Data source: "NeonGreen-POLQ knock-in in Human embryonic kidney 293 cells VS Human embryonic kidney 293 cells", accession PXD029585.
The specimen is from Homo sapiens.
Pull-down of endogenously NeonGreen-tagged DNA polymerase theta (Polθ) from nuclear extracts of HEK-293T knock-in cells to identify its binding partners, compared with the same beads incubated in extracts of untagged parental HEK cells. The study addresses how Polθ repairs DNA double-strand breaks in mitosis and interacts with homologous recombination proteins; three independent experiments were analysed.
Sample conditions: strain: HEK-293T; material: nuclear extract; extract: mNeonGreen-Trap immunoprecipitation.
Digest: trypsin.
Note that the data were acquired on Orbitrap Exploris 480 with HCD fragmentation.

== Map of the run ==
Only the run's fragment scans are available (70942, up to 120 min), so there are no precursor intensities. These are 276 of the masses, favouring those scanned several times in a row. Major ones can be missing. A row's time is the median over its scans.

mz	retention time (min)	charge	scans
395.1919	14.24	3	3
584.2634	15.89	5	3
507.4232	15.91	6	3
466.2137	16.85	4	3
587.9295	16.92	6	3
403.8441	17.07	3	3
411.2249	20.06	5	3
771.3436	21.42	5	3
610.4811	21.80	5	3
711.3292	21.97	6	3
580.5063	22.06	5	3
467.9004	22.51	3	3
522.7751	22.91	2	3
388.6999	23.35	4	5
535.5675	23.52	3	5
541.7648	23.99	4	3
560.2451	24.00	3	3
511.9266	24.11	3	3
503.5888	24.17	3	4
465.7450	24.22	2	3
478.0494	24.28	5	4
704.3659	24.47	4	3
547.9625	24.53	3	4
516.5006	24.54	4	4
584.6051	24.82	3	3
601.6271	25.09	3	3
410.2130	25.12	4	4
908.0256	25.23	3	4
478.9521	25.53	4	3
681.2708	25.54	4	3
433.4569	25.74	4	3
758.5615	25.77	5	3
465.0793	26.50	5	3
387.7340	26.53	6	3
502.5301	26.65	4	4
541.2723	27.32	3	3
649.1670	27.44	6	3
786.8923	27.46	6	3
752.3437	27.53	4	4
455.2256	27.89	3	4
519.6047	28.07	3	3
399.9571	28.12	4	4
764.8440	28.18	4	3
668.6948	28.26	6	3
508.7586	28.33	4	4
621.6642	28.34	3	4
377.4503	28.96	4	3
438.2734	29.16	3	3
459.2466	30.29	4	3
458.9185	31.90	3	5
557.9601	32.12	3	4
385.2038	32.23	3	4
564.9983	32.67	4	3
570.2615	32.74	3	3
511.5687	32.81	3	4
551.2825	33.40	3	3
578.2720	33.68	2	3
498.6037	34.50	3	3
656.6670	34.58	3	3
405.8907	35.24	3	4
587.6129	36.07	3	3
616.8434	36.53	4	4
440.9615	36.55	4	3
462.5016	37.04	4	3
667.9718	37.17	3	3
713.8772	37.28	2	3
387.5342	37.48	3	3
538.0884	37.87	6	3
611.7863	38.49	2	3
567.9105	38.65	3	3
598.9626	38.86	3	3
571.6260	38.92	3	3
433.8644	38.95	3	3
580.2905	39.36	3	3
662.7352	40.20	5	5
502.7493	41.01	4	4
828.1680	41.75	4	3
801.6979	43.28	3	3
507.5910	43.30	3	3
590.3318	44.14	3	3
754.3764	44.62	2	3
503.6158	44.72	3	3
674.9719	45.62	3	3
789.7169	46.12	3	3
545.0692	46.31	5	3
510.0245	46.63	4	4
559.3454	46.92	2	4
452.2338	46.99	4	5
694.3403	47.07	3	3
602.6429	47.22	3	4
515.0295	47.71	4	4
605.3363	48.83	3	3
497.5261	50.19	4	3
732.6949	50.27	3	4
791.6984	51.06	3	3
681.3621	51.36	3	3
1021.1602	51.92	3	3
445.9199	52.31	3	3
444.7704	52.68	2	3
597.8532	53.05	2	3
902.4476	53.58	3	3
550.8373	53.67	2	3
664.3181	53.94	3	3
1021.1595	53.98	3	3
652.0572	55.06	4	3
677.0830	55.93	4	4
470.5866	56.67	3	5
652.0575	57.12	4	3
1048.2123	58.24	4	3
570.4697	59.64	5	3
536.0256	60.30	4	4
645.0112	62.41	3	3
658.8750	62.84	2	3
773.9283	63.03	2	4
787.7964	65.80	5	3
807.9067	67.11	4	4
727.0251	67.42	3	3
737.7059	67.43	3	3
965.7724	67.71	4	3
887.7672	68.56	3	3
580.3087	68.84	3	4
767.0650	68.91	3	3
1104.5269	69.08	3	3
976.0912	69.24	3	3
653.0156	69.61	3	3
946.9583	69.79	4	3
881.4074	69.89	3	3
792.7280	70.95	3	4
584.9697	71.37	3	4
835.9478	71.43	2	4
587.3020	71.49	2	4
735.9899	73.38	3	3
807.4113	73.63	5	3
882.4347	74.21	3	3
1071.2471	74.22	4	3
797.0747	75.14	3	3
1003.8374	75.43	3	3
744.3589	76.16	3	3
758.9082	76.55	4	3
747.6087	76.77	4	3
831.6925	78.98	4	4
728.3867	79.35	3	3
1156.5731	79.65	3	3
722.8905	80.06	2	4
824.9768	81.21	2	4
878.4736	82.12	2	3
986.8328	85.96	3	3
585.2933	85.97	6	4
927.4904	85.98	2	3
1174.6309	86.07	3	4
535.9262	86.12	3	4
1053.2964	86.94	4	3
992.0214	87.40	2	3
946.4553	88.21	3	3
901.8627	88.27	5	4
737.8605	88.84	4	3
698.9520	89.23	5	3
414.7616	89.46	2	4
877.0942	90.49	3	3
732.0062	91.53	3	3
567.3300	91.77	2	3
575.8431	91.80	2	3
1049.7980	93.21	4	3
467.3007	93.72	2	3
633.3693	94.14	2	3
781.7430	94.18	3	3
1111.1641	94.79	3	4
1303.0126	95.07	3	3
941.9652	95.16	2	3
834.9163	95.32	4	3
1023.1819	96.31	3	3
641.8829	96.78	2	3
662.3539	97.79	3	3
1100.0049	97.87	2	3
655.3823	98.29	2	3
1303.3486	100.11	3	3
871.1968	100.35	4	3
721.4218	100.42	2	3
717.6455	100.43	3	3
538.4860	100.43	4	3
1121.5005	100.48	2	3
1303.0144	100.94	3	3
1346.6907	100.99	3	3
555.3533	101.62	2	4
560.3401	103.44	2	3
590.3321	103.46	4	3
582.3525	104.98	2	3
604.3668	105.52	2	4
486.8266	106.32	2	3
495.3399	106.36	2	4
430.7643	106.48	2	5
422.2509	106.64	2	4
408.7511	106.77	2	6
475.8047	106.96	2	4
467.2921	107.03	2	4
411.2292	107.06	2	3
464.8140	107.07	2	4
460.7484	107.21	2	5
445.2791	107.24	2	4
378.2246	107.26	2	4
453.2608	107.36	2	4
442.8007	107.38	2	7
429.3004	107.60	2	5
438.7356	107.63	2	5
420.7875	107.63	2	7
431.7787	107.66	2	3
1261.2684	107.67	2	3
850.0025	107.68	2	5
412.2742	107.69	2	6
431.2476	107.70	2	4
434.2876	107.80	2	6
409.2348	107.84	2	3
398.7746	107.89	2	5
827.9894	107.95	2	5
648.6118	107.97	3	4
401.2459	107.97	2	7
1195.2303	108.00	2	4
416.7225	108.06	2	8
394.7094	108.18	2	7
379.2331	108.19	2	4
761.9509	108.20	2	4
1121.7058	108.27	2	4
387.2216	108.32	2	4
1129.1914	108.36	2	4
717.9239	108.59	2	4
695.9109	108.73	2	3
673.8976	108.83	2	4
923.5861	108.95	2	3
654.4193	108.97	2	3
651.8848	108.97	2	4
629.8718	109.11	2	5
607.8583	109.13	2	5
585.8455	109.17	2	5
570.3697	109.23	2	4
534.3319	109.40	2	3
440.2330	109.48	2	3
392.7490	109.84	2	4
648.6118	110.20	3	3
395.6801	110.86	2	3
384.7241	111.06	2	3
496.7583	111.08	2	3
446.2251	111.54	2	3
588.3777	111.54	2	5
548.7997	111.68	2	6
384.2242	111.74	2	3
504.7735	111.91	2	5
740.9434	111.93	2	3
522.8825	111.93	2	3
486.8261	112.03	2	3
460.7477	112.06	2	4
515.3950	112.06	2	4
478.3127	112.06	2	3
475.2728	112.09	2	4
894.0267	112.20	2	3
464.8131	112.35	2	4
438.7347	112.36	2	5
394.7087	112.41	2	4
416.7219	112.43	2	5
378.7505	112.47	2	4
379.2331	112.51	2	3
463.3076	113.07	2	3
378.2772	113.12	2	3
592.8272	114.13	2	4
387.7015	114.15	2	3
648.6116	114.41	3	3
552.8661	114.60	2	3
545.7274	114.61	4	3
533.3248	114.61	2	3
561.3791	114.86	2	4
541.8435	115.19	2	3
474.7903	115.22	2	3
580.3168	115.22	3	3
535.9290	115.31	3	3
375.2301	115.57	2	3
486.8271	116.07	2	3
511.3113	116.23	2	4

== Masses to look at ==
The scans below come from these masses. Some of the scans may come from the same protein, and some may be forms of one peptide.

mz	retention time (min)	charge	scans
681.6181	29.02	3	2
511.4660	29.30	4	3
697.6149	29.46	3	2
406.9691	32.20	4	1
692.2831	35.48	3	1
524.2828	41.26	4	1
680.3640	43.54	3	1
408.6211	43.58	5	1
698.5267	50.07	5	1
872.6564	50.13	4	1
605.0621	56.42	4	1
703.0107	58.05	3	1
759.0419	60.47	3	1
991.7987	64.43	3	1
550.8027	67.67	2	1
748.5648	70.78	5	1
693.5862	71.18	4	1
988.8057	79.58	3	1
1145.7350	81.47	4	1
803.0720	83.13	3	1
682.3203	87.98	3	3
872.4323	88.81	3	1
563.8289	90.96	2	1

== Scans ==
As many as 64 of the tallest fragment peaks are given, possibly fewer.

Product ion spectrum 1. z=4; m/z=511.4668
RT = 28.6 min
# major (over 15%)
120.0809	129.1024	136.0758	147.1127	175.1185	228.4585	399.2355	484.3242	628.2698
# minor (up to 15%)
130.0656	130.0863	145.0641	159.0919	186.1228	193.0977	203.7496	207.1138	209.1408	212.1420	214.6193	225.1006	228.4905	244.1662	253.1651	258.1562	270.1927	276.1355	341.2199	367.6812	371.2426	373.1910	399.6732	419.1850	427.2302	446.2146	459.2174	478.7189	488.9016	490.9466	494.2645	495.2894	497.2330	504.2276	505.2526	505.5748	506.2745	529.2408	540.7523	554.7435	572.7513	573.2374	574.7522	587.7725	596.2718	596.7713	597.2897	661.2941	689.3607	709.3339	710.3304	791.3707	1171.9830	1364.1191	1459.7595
Peak assignments: 120.0809 [imm. F], 136.0758 [imm. Y], 175.1185 [y1+], 193.0977 [a2+], 258.1562 [y2-CH4SO+], 367.6812 [y6-CH4SO++], 399.6732 [y6++], 459.2174 [y3+], 478.7189 [y8++], 529.2408 [y9++], 572.7513 [y10++], 628.2698 [y11-NH3++], 661.2941 [y5+], 710.3304 [y12++]
Match: YGDGGSSFQSTTGHCVHM(ox)R (fairly confident)
From: Heterogeneous nuclear ribonucleoprotein H2 (HNRNPH2, P55795)

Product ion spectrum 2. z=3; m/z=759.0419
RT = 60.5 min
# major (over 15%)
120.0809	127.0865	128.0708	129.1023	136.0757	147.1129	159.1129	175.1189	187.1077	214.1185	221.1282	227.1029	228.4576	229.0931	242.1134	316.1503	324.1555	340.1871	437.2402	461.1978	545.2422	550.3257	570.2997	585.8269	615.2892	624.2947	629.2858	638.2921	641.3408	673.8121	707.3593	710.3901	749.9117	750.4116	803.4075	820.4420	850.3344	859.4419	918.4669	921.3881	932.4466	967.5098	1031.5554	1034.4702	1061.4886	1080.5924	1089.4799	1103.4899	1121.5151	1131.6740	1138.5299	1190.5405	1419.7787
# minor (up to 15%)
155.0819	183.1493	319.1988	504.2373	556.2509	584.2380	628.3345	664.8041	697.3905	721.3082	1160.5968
Peak assignments: 175.1189 [y1+], 803.4075 [y6+], 932.4466 [y7+], 1061.4886 [y8+], 1190.5405 [y9+]
Match: TDGKEKEAILEEEDDLWVR (fairly confident)
From: Syntaxin-binding protein 3 (STXBP3, O00186)

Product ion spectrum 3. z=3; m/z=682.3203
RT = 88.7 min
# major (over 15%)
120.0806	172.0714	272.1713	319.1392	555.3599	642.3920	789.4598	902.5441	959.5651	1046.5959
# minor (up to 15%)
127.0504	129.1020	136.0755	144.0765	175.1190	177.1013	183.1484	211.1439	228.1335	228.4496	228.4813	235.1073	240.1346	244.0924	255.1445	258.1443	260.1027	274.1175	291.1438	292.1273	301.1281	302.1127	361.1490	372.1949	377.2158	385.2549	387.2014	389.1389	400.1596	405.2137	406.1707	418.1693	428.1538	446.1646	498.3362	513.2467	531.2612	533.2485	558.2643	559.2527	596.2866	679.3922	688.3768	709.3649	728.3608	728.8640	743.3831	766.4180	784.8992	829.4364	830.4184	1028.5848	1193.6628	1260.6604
Peak assignments: 120.0806 [imm. F], 136.0755 [imm. Y], 175.1190 [y1+], 372.1949 [y6++], 533.2485 [y4+], 743.3831 [y6+], 766.4180 [y7-CH4SO+], 830.4184 [y7+]
Match: ATENDIYNFFSPLNPM(ox)R (leaning); alternatively ATENDIYNFFSPLNM(ox)PR (doubtful)
From: Heterogeneous nuclear ribonucleoprotein H2 (HNRNPH2, P55795), if the peptide is right
Likely co-fragmented peptide: NGFSGLFSGLIPR/2 at m/z 682.87, with 172.0714 [b2+], 272.1713 [y2+], 319.1392 [b3+], 385.2549 [y3+], 406.1707 [b4+], 498.3362 [y4+], 555.3599 [y5+], 642.3920 [y6+], 789.4598 [y7+], 902.5441 [y8+], 959.5651 [y9+], 1046.5959 [y10+], 1193.6628 [y11+]

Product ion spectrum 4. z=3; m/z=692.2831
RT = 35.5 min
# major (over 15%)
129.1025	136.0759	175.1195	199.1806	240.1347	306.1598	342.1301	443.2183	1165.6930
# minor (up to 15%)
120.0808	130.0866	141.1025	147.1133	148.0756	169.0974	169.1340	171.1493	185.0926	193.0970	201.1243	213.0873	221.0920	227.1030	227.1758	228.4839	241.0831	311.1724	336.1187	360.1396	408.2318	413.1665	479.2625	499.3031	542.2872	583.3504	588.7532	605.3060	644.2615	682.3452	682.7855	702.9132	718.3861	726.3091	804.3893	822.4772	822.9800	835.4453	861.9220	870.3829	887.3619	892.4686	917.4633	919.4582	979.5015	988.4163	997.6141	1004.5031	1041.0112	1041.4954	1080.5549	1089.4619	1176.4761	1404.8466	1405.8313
Against scan 1, the neutral mass is about 31.99 Da heavier. The peaks in common include scan 1's y1+. Moved by the same mass, divided by the ion's charge: scan 1's y10++ to 588.7532, y12++ to 726.3091.
Peak assignments: 120.0808 [imm. F], 136.0759 [imm. Y], 175.1195 [y1+], 193.0970 [a2+], 221.0920 [b2+], 306.1598 [y2+], 336.1187 [b3+], 443.2183 [y3+], 542.2872 [y4+], 588.7532 [y10++], 644.2615 [y11-NH3++], 682.7855 [b14-H2O++], 726.3091 [y12++], 887.3619 [y7+], 988.4163 [y8+], 1089.4619 [y9+], 1176.4761 [y10+]
Match: YGDGGSSFQSTTGHC(triox)VHMR (fairly confident)
From: Heterogeneous nuclear ribonucleoprotein H2 (HNRNPH2, P55795)

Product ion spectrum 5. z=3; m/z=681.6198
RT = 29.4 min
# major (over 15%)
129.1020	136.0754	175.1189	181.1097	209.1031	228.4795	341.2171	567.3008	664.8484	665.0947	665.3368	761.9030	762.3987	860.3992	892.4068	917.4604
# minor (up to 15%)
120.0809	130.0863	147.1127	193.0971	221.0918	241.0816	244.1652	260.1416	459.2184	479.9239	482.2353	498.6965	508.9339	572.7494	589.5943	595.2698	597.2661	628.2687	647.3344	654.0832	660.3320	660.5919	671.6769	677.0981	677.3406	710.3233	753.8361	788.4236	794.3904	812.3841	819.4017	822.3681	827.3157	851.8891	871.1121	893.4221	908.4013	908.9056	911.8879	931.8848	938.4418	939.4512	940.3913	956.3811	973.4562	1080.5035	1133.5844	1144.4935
The same neutral mass as scan 1, in a different charge state. The peaks in common include that scan's y1+, y3+, y10++ and y12++.
Peak assignments: 120.0809 [imm. F], 136.0754 [imm. Y], 175.1189 [y1+], 193.0971 [a2+], 221.0918 [b2+], 459.2184 [y3+], 572.7494 [y10++], 628.2687 [y11-NH3++], 710.3233 [y12++], 753.8361 [y13++], 911.8879 [y17++], 931.8848 [y18-NH3++], 940.3913 [y18++], 1080.5035 [y10-CH4SO+], 1144.4935 [y10+]
Match: YGDGGSSFQSTTGHCVHM(ox)R (fairly confident)
From: Heterogeneous nuclear ribonucleoprotein H2 (HNRNPH2, P55795)

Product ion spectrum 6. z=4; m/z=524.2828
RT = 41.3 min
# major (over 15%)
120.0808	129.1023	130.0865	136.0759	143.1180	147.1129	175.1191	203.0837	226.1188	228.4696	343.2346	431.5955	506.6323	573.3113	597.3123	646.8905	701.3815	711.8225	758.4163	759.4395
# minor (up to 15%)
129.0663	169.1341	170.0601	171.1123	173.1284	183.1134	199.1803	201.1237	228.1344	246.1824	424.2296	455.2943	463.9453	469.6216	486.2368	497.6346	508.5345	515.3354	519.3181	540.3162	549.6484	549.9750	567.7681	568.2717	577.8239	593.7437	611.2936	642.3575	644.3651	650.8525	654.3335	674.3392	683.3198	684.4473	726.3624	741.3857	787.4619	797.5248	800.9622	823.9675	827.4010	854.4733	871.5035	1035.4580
Peak assignments: 129.1023 [y1-H2O+], 130.0865 [y1-NH3+], 136.0759 [imm. Y], 147.1129 [y1+], 246.1824 [y2+], 343.2346 [y3+], 684.4473 [y6+], 797.5248 [y7+], 800.9622 [y15++], 1035.4580 [b10+]
Match: MM(ox)SKPQTSGAYVLNKVPVK (tentative); alternatively M(ox)MSKPQTSGAYVLNKVPVK (doubtful)
From: RNA-binding protein 27 (RBM27, Q9P2N5)

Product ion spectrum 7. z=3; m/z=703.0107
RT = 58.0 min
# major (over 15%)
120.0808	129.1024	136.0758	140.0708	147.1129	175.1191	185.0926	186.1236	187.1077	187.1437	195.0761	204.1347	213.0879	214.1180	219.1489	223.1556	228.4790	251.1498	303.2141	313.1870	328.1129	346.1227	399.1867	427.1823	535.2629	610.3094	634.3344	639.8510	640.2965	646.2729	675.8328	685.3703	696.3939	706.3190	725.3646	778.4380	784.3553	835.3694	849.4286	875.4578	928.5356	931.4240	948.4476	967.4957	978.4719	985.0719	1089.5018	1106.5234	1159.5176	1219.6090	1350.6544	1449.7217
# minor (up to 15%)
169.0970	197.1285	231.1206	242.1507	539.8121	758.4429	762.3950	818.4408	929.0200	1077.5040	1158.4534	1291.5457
Peak assignments: 175.1191 [y1+], 213.0879 [b2-H2O+], 303.2141 [y2+], 313.1870 [internal VNV], 328.1129 [b3-H2O+], 346.1227 [b3+], 427.1823 [b4-H2O+], 535.2629 [y4+], 610.3094 [y10++], 634.3344 [y5+], 640.2965 [b6-H2O+], 675.8328 [y11++], 725.3646 [y12++], 762.3950 [y6+], 849.4286 [y7+], 978.4719 [y8+], 1089.5018 [y9-NH3+], 1106.5234 [y9+], 1219.6090 [y10+], 1350.6544 [y11+], 1449.7217 [y12+]
Match: ETDVNVVMLQESQVCEKR (confident)
From: Nuclear envelope integral membrane protein 1 (NEMP1, O14524)

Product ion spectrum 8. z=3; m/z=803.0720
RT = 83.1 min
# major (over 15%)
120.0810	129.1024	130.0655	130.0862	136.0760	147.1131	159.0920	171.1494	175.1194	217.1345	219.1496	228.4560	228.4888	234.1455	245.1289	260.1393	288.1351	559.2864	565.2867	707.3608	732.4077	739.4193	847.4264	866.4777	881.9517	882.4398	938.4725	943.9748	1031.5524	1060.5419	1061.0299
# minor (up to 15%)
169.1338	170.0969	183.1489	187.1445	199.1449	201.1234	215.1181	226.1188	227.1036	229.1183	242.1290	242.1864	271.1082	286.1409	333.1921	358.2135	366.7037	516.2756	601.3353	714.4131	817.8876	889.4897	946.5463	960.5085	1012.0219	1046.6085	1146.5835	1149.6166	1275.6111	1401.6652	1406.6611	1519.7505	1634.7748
Peak assignments: 120.0810 [imm. F], 129.1024 [y1-H2O+], 130.0862 [y1-NH3+], 147.1131 [y1+], 159.0920 [imm. W], 201.1234 [internal DI-CO], 217.1345 [internal PF-CO], 229.1183 [internal DI], 234.1455 [y2+], 242.1864 [internal IK], 245.1289 [internal PF], 260.1393 [a2+], 288.1351 [b2+], 358.2135 [internal PFI], 366.7037 [y6++], 516.2756 [y9++], 565.2867 [y10-NH3++], 601.3353 [y5-NH3+], 707.3608 [y18+++], 732.4077 [y6+], 817.8876 [y14++], 847.4264 [y7+], 881.9517 [y15++], 938.4725 [y16++], 960.5085 [y8+], 1012.0219 [y17++], 1031.5524 [y9+], 1060.5419 [y18++], 1146.5835 [y10+], 1275.6111 [y11+], 1406.6611 [y12+], 1519.7505 [y13+], 1634.7748 [y14+]
Match: WTPFIKDIMEDAIDNRLDSK (confident)
From: Syntaxin-binding protein 3 (STXBP3, O00186)

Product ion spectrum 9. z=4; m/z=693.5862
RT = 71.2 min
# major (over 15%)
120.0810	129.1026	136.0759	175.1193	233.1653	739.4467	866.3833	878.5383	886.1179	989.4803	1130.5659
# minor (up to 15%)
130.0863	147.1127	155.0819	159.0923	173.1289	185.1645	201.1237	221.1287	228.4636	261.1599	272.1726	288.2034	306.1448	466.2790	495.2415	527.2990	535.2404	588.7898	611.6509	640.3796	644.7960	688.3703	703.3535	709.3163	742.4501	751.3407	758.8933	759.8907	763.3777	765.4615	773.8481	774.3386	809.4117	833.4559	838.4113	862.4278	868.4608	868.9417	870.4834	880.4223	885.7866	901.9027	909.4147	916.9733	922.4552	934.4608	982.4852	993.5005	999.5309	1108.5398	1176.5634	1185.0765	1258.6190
Peak assignments: 120.0810 [imm. F], 136.0759 [imm. Y], 175.1193 [y1+], 527.2990 [b5+], 640.3796 [b6+], 644.7960 [y10++], 709.3163 [y11++], 773.8481 [y12++], 866.3833 [y14++], 901.9027 [y15++]
Match: AARLDILDTAGQEEFGAMREQYMR (fairly confident)
From: Ras-related protein R-Ras2 (RRAS2, P62070)

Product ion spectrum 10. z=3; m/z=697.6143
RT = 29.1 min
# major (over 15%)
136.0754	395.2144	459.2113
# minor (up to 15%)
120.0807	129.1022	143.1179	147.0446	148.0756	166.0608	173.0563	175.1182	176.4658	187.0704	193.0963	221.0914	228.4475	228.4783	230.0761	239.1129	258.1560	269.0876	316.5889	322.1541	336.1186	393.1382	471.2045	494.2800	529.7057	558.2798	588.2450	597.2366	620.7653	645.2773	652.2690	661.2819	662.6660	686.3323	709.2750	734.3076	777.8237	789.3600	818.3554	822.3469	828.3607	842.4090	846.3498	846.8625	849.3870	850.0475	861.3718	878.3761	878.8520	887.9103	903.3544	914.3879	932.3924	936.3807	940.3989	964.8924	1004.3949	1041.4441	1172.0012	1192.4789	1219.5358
Relative to scan 4, this peptide measures about 15.99 Da heavier. Recurring here: that scan's b2+, b3+ and y1+. Moved by the same mass: scan 4's y2+ to 322.1541, y3+ to 459.2113, y4+ to 558.2798, y7+ to 903.3544, y8+ to 1004.3949.
Peak assignments: 120.0807 [imm. F], 136.0754 [imm. Y], 173.0563 [internal GD], 175.1182 [y1+], 193.0963 [a2+], 221.0914 [b2+], 230.0761 [internal GDG], 258.1560 [y2-CH4SO+], 322.1541 [y2+], 336.1186 [b3+], 393.1382 [b4+], 395.2144 [y3-CH4SO+], 459.2113 [y3+], 494.2800 [y4-CH4SO+], 558.2798 [y4+], 645.2773 [y5-CH4SO+], 709.2750 [y5+], 734.3076 [y12++], 777.8237 [y13++], 903.3544 [y7+], 940.3989 [y8-CH4SO+], 1004.3949 [y8+], 1041.4441 [y9-CH4SO+], 1192.4789 [y10+]
Match: YGDGGSSFQSTTGHC(triox)VHM(ox)R (fairly confident)
From: Heterogeneous nuclear ribonucleoprotein H2 (HNRNPH2, P55795)

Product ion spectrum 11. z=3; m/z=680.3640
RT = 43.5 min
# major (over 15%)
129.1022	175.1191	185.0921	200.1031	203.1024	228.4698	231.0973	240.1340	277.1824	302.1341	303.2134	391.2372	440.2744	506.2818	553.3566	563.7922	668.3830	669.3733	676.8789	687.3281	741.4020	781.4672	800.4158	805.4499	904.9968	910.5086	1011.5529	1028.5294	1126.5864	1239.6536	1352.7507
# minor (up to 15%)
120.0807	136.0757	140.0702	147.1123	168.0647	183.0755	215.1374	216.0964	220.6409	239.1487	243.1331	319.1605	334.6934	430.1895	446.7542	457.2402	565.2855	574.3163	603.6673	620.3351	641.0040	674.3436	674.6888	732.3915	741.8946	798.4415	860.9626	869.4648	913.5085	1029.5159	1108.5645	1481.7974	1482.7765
Peak assignments: 175.1191 [y1+], 200.1031 [internal AQ], 203.1024 [a2+], 215.1374 [internal EL-CO], 220.6409 [y3++], 231.0973 [b2+], 243.1331 [internal EL], 277.1824 [y4++], 302.1341 [b3+], 303.2134 [y2+], 334.6934 [y5++], 391.2372 [y6++], 430.1895 [b4+], 440.2744 [y3+], 446.7542 [y7-H2O++], 457.2402 [internal EAQK], 506.2818 [y8++], 553.3566 [y4+], 563.7922 [y9++], 565.2855 [b10++], 603.6673 [y15+++], 620.3351 [y10++], 668.3830 [y5+], 674.6888 [precursor-NH3+++], 676.8789 [y11++], 687.3281 [b6+], 732.3915 [y12-H2O++], 741.4020 [y12++], 781.4672 [y6+], 800.4158 [b7+], 805.4499 [y13++], 860.9626 [y14-NH3++], 869.4648 [y14++], 904.9968 [y15++], 910.5086 [y7+], 913.5085 [b8+], 1011.5529 [y8+], 1028.5294 [b9+], 1108.5645 [y9-H2O+], 1126.5864 [y9+], 1239.6536 [y10+], 1352.7507 [y11+], 1481.7974 [y12+]
Match: TEAQKELLDTELDLHKR (confident)
From: RNA-binding protein 27 (RBM27, Q9P2N5)

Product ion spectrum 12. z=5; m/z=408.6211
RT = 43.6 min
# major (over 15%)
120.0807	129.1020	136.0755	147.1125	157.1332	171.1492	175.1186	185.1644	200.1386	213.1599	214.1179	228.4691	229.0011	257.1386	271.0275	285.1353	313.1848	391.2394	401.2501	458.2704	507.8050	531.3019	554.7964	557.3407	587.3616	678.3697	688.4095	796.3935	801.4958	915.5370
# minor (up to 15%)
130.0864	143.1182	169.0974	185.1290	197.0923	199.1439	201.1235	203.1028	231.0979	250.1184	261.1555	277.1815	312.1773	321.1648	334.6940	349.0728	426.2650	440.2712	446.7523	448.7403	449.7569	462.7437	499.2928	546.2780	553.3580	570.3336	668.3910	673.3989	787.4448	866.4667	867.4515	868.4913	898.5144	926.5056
Same neutral mass as scan 11, at another charge and at about the same time. The peaks in common include that scan's b2+, y1+, y3+, y4+, y4++, y5+, y5++ and y6++.
Peak assignments: 175.1186 [y1+], 203.1028 [a2+], 231.0979 [b2+], 277.1815 [y4++], 334.6940 [y5++], 391.2394 [y6++], 440.2712 [y3+], 446.7523 [y7-H2O++], 448.7403 [b8-NH3++], 553.3580 [y4+], 554.7964 [y9-H2O++], 668.3910 [y5+]
Match: TEAQKELLDTELDLHKR (fairly confident)
From: RNA-binding protein 27 (RBM27, Q9P2N5)

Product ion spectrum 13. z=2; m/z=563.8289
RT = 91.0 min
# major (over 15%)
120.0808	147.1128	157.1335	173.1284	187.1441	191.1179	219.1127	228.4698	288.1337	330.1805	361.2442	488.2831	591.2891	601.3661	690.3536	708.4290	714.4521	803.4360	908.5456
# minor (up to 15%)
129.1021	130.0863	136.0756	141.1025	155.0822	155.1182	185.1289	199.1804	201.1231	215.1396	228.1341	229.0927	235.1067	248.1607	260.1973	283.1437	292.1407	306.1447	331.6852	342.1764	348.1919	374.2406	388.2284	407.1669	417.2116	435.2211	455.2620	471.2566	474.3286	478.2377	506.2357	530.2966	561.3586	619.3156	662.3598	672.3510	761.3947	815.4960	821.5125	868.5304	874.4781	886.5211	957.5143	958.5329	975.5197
Peak assignments: 120.0808 [imm. F], 129.1021 [y1-H2O+], 130.0863 [y1-NH3+], 147.1128 [y1+], 173.1284 [internal SI-CO], 187.1441 [internal LT-CO], 191.1179 [a2+], 201.1231 [internal SI], 215.1396 [internal LT], 219.1127 [b2+], 235.1067 [internal FS], 248.1607 [y2+], 288.1337 [b3-H2O+], 306.1447 [b3+], 330.1805 [internal FSI-H2O], 348.1919 [internal FSI], 361.2442 [y3+], 435.2211 [internal SIFS], 474.3286 [y4+], 561.3586 [y5+], 708.4290 [y6+], 821.5125 [y7+], 908.5456 [y8+]
Match: AFSIFSILTK (confident)
From: Zinc finger protein 708 (ZNF708, P17019)
Likely co-fragmented peptide: AIGPHDVLATLLNNLK/3 at m/z 563.66, with 185.1289 [b2+], 260.1973 [y2+], 374.2406 [y3+], 488.2831 [y4+], 591.2891 [b6+], 601.3661 [y5+], 690.3536 [b7+], 714.4521 [y6+], 803.4360 [b8+], 815.4960 [y7+], 874.4781 [b9+], 975.5197 [b10+]

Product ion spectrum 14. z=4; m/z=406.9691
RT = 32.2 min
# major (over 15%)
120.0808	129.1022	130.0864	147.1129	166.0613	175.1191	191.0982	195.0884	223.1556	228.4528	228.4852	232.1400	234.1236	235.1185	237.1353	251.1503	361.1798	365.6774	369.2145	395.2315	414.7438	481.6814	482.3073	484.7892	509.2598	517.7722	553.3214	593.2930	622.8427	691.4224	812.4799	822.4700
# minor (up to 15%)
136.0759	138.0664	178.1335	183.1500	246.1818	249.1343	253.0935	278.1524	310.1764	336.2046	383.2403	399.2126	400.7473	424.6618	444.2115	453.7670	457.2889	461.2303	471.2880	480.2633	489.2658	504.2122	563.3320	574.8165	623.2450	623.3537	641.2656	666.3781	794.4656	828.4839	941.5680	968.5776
Peak assignments: 120.0808 [imm. F], 175.1191 [y1+], 191.0982 [b3++], 232.1400 [y2+], 249.1343 [b2-NH3+], 361.1798 [y3+], 461.2303 [y7++], 509.2598 [y8-NH3++], 517.7722 [y8++], 622.8427 [y10++]
Match: KHDPLLREFQEGR (confident)
From: Inositol polyphosphate 5-phosphatase K (INPP5K, Q9BT40)

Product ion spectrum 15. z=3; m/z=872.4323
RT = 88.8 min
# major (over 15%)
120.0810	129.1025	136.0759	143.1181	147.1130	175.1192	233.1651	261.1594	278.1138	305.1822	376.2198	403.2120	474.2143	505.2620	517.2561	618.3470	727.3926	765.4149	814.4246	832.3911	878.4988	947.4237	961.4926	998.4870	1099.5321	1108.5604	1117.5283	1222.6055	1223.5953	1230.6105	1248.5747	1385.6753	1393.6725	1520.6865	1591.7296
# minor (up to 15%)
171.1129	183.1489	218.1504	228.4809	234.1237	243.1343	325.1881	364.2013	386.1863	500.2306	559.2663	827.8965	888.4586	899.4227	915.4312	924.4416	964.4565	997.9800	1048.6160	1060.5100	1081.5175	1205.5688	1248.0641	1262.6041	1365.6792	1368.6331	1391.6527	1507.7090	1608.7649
Peak assignments: 120.0810 [imm. F], 136.0759 [imm. Y], 143.1181 [a2+], 171.1129 [b2+], 175.1192 [y1+], 278.1138 [internal YN], 325.1881 [internal PLN], 364.2013 [y6++], 386.1863 [y3-NH3+], 403.2120 [y3+], 500.2306 [y4-NH3+], 517.2561 [y4+], 559.2663 [b10++], 727.3926 [y6+], 814.4246 [y7+], 827.8965 [b14++], 888.4586 [b8+], 961.4926 [y8+], 1108.5604 [y9+], 1117.5283 [b10+], 1205.5688 [y10-NH3+], 1222.6055 [y10+], 1230.6105 [b11+], 1365.6792 [a12+], 1368.6331 [y11-NH3+], 1385.6753 [y11+], 1393.6725 [b12+], 1507.7090 [b13+]
Match: GLPYRATENDIYNFFSPLNPMR (confident)
From: Heterogeneous nuclear ribonucleoprotein H2 (HNRNPH2, P55795)
Likely co-fragmented peptide: ADLEAQRDVTYEEAKQFAEENGLLFLEASAK/4 at m/z 872.18, with 147.1130 [y1+], 218.1504 [y2+], 305.1822 [y3+], 376.2198 [y4+], 505.2620 [y5+], 618.3470 [y6+], 765.4149 [y7+], 878.4988 [y8+], 899.4227 [b8+], 998.4870 [b9+], 1099.5321 [b10+], 1262.6041 [b11+], 1391.6527 [b12+], 1520.6865 [b13+], 1591.7296 [b14+]

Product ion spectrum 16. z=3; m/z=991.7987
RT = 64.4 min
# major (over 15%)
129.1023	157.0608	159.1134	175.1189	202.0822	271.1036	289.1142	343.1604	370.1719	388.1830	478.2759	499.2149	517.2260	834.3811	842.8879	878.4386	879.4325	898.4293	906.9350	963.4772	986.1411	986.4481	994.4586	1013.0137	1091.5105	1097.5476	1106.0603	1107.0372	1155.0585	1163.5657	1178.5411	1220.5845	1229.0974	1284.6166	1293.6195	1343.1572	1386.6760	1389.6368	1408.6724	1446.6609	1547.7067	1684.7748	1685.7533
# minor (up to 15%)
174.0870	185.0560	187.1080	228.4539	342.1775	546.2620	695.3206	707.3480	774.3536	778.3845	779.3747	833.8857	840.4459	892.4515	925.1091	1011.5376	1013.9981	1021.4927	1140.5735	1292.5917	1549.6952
Peak assignments: 159.1134 [internal SV-CO], 174.0870 [a2+], 175.1189 [y1+], 185.0560 [b2-NH3+], 187.1080 [internal SV], 202.0822 [b2+], 271.1036 [b3-H2O+], 289.1142 [b3+], 370.1719 [b4-H2O+], 388.1830 [b4+], 478.2759 [y4+], 499.2149 [b5-H2O+], 517.2260 [b5+], 546.2620 [y10++], 695.3206 [y13++], 707.3480 [y6+], 774.3536 [y15++], 778.3845 [y7+], 833.8857 [y16-H2O++], 834.3811 [y16-NH3++], 842.8879 [y16++], 879.4325 [y8+], 898.4293 [b16++], 906.9350 [y17++], 963.4772 [y18++], 994.4586 [y9+], 1013.0137 [y19++], 1091.5105 [y10+], 1097.5476 [y20-NH3++], 1106.0603 [y20++], 1155.0585 [y21-NH3++], 1163.5657 [y21++], 1178.5411 [y11+], 1220.5845 [y22-NH3++], 1229.0974 [y22++], 1284.6166 [y23-H2O++], 1292.5917 [y12+], 1293.6195 [y23++], 1389.6368 [y13+], 1408.6724 [b12-H2O+], 1446.6609 [y14+], 1547.7067 [y15+], 1684.7748 [y16+]
Match: SNSVEMDWVLKHTGPNSPDTANDGFVR (confident)
From: Heterogeneous nuclear ribonucleoprotein H2 (HNRNPH2, P55795)

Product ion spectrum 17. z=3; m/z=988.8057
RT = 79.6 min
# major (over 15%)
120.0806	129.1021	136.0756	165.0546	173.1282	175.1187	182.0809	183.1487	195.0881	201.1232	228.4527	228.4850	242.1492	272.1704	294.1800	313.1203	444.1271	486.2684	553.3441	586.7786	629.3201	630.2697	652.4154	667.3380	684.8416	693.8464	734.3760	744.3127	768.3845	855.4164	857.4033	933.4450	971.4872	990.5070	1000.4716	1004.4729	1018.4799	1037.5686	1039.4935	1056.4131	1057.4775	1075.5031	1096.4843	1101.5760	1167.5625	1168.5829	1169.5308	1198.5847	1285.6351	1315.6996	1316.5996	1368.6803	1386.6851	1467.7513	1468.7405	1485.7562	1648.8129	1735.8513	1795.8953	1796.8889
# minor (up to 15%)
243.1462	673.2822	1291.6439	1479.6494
Peak assignments: 120.0806 [imm. F], 136.0756 [imm. Y], 173.1282 [a2+], 182.0809 [y1+], 201.1232 [b2+], 243.1462 [internal NK], 313.1203 [y2+], 586.7786 [b11++], 667.3380 [b6+], 684.8416 [b13-H2O++], 693.8464 [b13++], 734.3760 [b14-H2O++], 768.3845 [b7+], 855.4164 [b8+], 1000.4716 [b9-H2O+], 1018.4799 [b9+], 1056.4131 [y9+], 1057.4775 [b10-H2O+], 1075.5031 [b10+], 1285.6351 [b12+], 1368.6803 [b13-H2O+], 1386.6851 [b13+], 1467.7513 [b14-H2O+], 1479.6494 [y12+], 1485.7562 [b14+], 1648.8129 [b15+], 1795.8953 [b16+], 1796.8889 [b16+ 13C]
Match: VTETVHTSYGPITVYFLNKEDEGAMY (confident)
From: Uncharacterized protein C15orf61 (C15orf61, A6NNL5)

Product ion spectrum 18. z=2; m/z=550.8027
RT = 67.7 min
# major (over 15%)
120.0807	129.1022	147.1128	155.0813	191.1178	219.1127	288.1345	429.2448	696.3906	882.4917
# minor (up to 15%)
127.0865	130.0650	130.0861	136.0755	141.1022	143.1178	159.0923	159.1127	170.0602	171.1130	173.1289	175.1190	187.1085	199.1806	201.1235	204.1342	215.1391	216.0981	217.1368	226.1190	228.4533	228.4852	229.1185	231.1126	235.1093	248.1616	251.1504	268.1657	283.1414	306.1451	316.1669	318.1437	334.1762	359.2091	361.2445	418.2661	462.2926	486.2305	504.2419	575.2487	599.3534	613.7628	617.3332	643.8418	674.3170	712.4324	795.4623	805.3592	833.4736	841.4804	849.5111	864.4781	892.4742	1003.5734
Peak assignments: 120.0807 [imm. F], 129.1022 [y1-H2O+], 130.0861 [y1-NH3+], 147.1128 [y1+], 159.1127 [internal SV-CO], 187.1085 [internal SV], 191.1178 [a2+], 215.1391 [internal TL], 219.1127 [b2+], 235.1093 [internal FS], 248.1616 [y2+], 288.1345 [b3-H2O+], 306.1451 [b3+], 316.1669 [internal FSV-H2O], 334.1762 [internal FSV], 361.2445 [y3+], 462.2926 [y4+], 696.3906 [y6+], 795.4623 [y7+], 864.4781 [y8-H2O+], 882.4917 [y8+]
Match: AFSVFSTLTK (confident)
From: Zinc finger protein 708 (ZNF708, P17019) (or a close relative)
Likely co-fragmented peptide: KDCEVVMMIGLPGAGK/3 at m/z 549.95, with 204.1342 [y2+], 429.2448 [y5+], 575.2487 [b5+], 599.3534 [y7+], 674.3170 [b6+], 712.4324 [y8+], 805.3592 [b7+]

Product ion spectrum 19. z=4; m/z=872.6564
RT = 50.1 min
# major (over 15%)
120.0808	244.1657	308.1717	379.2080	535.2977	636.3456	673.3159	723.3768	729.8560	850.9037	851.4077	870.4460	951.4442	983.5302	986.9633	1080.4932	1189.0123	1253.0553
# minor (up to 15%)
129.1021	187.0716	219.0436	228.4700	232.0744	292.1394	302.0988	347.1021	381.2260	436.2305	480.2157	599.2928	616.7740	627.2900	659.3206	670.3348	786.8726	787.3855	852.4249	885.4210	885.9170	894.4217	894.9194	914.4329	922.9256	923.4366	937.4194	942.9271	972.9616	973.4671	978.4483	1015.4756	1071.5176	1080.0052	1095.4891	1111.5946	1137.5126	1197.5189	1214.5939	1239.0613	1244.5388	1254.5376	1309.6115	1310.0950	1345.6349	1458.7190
Peak assignments: 120.0808 [imm. F], 129.1021 [y1-H2O+], 187.0716 [internal DA], 219.0436 [internal DC], 232.0744 [internal CQ], 244.1657 [y2+], 292.1394 [internal PGH], 302.0988 [internal GED], 308.1717 [b3+], 347.1021 [internal DCQ], 379.2080 [b4+], 381.2260 [y3+], 436.2305 [b5+], 535.2977 [y5+], 599.2928 [y11-NH3++], 616.7740 [b13++], 636.3456 [y6+], 673.3159 [b14++], 723.3768 [y7+], 729.8560 [b15++], 786.8726 [b16++], 850.9037 [b17++], 851.4077 [b17++ 13C], 852.4249 [y8-H2O+], 870.4460 [y8+], 885.4210 [b18-H2O++], 885.9170 [b18-NH3++], 894.4217 [b18++], 894.9194 [b18++ 13C], 914.4329 [b19-NH3++], 922.9256 [b19++], 937.4194 [b10+], 942.9271 [b20-NH3++], 951.4442 [b20++], 978.4483 [b21-NH3++], 983.5302 [y9+], 986.9633 [b21++], 1015.4756 [b22++], 1080.0052 [b23++], 1095.4891 [b12+], 1111.5946 [y10+], 1137.5126 [b24++], 1189.0123 [b25++], 1214.5939 [y11+], 1244.5388 [b26-NH3++], 1253.0553 [b26++], 1345.6349 [b14+], 1458.7190 [b15+]
Match: LGHAGGNQSDASHLLNQSGGAGEDCQIFSTPGHPK (confident)
From: RNA-binding protein 27 (RBM27, Q9P2N5)

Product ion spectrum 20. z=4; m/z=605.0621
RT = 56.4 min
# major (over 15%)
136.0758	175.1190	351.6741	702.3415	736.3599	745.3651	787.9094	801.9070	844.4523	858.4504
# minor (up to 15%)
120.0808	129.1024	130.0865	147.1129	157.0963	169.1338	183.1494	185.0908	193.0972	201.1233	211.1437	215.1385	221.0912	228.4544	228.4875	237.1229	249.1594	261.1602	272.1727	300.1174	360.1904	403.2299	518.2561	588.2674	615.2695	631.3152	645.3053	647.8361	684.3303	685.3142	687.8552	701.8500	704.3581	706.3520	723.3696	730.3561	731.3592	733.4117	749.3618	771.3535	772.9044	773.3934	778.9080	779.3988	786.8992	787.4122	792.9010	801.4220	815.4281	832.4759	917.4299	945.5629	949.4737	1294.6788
Peak assignments: 157.0963 [internal PS-CO], 175.1190 [y1+], 183.1494 [internal LP-CO], 185.0908 [internal PS], 201.1233 [internal IS], 211.1437 [internal LP], 215.1385 [internal LT], 300.1174 [internal PSD], 351.6741 [y6++], 403.2299 [y3+], 518.2561 [y4+], 588.2674 [b5+], 645.3053 [b11++], 684.3303 [b6-NH3+], 685.3142 [y6-NH3+], 701.8500 [b12++], 702.3415 [y6+], 736.3599 [b13-H2O++], 745.3651 [b13++], 792.9010 [b14-H2O++], 801.9070 [b14++], 815.4281 [y7+], 858.4504 [b15++], 917.4299 [b8+]
Match: SRSEQLTDRSEISLLPSDIDR (confident)
From: Glycerol-3-phosphate dehydrogenase, mitochondrial (GPD2, P43304)

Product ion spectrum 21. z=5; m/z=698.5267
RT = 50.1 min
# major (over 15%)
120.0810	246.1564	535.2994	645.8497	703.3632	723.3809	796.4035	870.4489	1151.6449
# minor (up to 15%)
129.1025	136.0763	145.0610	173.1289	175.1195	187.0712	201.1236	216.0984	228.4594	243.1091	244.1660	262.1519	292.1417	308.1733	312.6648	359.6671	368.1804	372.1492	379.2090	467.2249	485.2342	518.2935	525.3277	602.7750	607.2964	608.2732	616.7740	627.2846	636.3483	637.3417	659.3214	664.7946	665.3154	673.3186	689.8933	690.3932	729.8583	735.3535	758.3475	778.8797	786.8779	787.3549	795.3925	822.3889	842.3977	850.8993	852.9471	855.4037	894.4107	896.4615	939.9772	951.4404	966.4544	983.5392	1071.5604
Peak assignments: 120.0810 [imm. F], 129.1025 [y1-H2O+], 243.1091 [internal GGAG], 244.1660 [y2+], 292.1417 [internal PGH], 308.1733 [b3+], 359.6671 [b8-NH3++], 368.1804 [b8++], 379.2090 [b4+], 535.2994 [y5+], 607.2964 [b7+], 616.7740 [b13++], 636.3483 [y6+], 664.7946 [b14-NH3++], 665.3154 [y12++], 673.3186 [b14++], 723.3809 [y7+], 729.8583 [b15++], 735.3535 [b8+], 758.3475 [y14++], 786.8779 [b16++], 822.3889 [b9+], 842.3977 [b17-NH3++], 850.8993 [b17++], 870.4489 [y8+], 951.4404 [b20++], 983.5392 [y9+]
Match: LGHAGGNQSDASHLLNQSGGAGEDCQIFSTPGHPK with an M+1 precursor (confident)
From: RNA-binding protein 27 (RBM27, Q9P2N5)

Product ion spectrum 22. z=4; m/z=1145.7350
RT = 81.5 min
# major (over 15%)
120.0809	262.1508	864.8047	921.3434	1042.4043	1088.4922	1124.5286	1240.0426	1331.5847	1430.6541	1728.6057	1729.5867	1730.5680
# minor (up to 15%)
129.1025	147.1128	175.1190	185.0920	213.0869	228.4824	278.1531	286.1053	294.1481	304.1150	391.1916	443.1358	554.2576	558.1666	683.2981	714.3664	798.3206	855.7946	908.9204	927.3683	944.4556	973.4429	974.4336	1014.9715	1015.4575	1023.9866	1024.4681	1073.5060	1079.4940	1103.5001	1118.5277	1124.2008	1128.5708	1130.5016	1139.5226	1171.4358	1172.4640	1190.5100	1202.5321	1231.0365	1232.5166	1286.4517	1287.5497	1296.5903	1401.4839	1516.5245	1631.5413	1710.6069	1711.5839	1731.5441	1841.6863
Peak assignments: 120.0809 [imm. F], 175.1190 [y1+], 185.0920 [internal PS], 213.0869 [internal PD], 262.1508 [y2+], 286.1053 [internal TSD-H2O], 304.1150 [internal TSD], 391.1916 [y3+], 554.2576 [y4+], 558.1666 [internal PDDDD], 683.2981 [y5+], 714.3664 [b7+], 798.3206 [y6+], 855.7946 [y14-H2O++], 864.8047 [y14++], 908.9204 [b16++], 921.3434 [y15++], 927.3683 [y7+], 944.4556 [b9+], 973.4429 [b17++], 1014.9715 [b18-H2O++], 1015.4575 [b18-NH3++], 1042.4043 [y8+], 1073.5060 [b10+], 1079.4940 [b19-H2O++], 1088.4922 [b19++], 1130.5016 [b20-NH3++], 1171.4358 [y9+], 1202.5321 [b11+], 1231.0365 [b22-H2O++], 1240.0426 [b22++], 1286.4517 [y10+], 1296.5903 [b23++], 1331.5847 [b12+], 1401.4839 [y11+], 1430.6541 [b13+], 1516.5245 [y12+], 1631.5413 [y13+], 1710.6069 [y14-H2O+], 1711.5839 [y14-NH3+], 1728.6057 [y14+], 1841.6863 [y15+]
Match: VPSISTETEEEEVKEEETETSDLFLPDDDDEDEDEYESR (confident)
From: RNA-binding protein 27 (RBM27, Q9P2N5)

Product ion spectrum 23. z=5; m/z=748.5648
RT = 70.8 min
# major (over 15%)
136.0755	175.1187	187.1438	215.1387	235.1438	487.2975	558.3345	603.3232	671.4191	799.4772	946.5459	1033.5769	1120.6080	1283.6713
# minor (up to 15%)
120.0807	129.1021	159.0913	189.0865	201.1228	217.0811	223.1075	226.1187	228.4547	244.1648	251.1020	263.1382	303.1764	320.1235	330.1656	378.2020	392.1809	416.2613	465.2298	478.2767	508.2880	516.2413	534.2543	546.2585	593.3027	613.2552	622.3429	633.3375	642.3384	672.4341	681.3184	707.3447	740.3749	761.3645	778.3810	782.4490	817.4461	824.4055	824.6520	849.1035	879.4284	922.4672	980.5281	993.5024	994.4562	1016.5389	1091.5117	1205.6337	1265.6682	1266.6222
Against scan 16, the neutral mass is about 765.41 Da heavier. Recurring here: scan 16's y1+, y4+, y6+, y7+, y8+, y9+, y10+ and y10++.
Peak assignments: 120.0807 [imm. F], 136.0755 [imm. Y], 159.0913 [imm. W], 175.1187 [y1+], 235.1438 [a2+], 263.1382 [b2+], 392.1809 [b3+], 478.2767 [y4+], 546.2585 [y10++], 593.3027 [y5+], 707.3447 [y6+], 778.3810 [y7+], 879.4284 [y8+], 994.4562 [y9+], 1091.5117 [y10+]
Match: YVEVFKSNSVEMDWVLKHTGPNSPDTANDGFVR (fairly confident)
From: Heterogeneous nuclear ribonucleoprotein H2 (HNRNPH2, P55795)

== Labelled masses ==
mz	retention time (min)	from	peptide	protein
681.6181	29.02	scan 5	YGDGGSSFQSTTGHCVHM(ox)R	HNRNPH2
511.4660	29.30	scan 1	YGDGGSSFQSTTGHCVHM(ox)R	HNRNPH2
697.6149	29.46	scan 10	YGDGGSSFQSTTGHC(triox)VHM(ox)R	HNRNPH2
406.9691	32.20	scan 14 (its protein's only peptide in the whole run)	KHDPLLREFQEGR	INPP5K (rests on one peptide)
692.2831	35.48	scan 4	YGDGGSSFQSTTGHC(triox)VHMR	HNRNPH2
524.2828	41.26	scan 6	MM(ox)SKPQTSGAYVLNKVPVK (site uncertain)	RBM27
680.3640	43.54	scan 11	TEAQKELLDTELDLHKR	RBM27
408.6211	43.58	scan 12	TEAQKELLDTELDLHKR	RBM27
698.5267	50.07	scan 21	LGHAGGNQSDASHLLNQSGGAGEDCQIFSTPGHPK with an M+1 precursor	RBM27
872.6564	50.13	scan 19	LGHAGGNQSDASHLLNQSGGAGEDCQIFSTPGHPK	RBM27
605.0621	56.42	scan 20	SRSEQLTDRSEISLLPSDIDR	GPD2
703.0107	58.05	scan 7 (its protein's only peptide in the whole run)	ETDVNVVMLQESQVCEKR	NEMP1 (rests on one peptide)
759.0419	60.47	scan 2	TDGKEKEAILEEEDDLWVR	STXBP3
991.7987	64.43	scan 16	SNSVEMDWVLKHTGPNSPDTANDGFVR	HNRNPH2
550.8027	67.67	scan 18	AFSVFSTLTK	ZNF708 (or a close relative)
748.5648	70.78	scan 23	YVEVFKSNSVEMDWVLKHTGPNSPDTANDGFVR	HNRNPH2
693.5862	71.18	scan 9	AARLDILDTAGQEEFGAMREQYMR	RRAS2
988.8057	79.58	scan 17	VTETVHTSYGPITVYFLNKEDEGAMY	C15orf61
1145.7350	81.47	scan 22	VPSISTETEEEEVKEEETETSDLFLPDDDDEDEDEYESR	RBM27
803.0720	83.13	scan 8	WTPFIKDIMEDAIDNRLDSK	STXBP3
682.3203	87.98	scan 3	ATENDIYNFFSPLNPM(ox)R (uncertain)	HNRNPH2, if the peptide is right
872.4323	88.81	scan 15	GLPYRATENDIYNFFSPLNPMR	HNRNPH2
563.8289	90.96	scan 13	AFSIFSILTK	ZNF708

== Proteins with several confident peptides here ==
- Scans 1, 4, 5, 10, 15, 16 and 23: 4 peptides of Heterogeneous nuclear ribonucleoprotein H2 (HNRNPH2, P55795). These scans cover residues 82-114 and 276-316 of its 449 residues. Scan 3 may belong here too.
- Scans 2 and 8: 2 peptides of Syntaxin-binding protein 3 (STXBP3, O00186). These scans cover residues 273-291 and 474-493 of its 592 residues.
- Scans 6, 11, 12, 19, 21 and 22: 4 peptides of RNA-binding protein 27 (RBM27, Q9P2N5). These scans cover residues 731-749, 752-786, 896-912 and 1018-1056 of its 1060 residues.
- Scans 13 and 18: 2 peptides of Zinc finger protein 708 (ZNF708, P17019). These scans cover residues 344-353 and 428-437 of its 563 residues. 1 of the peptides could also come from a close relative.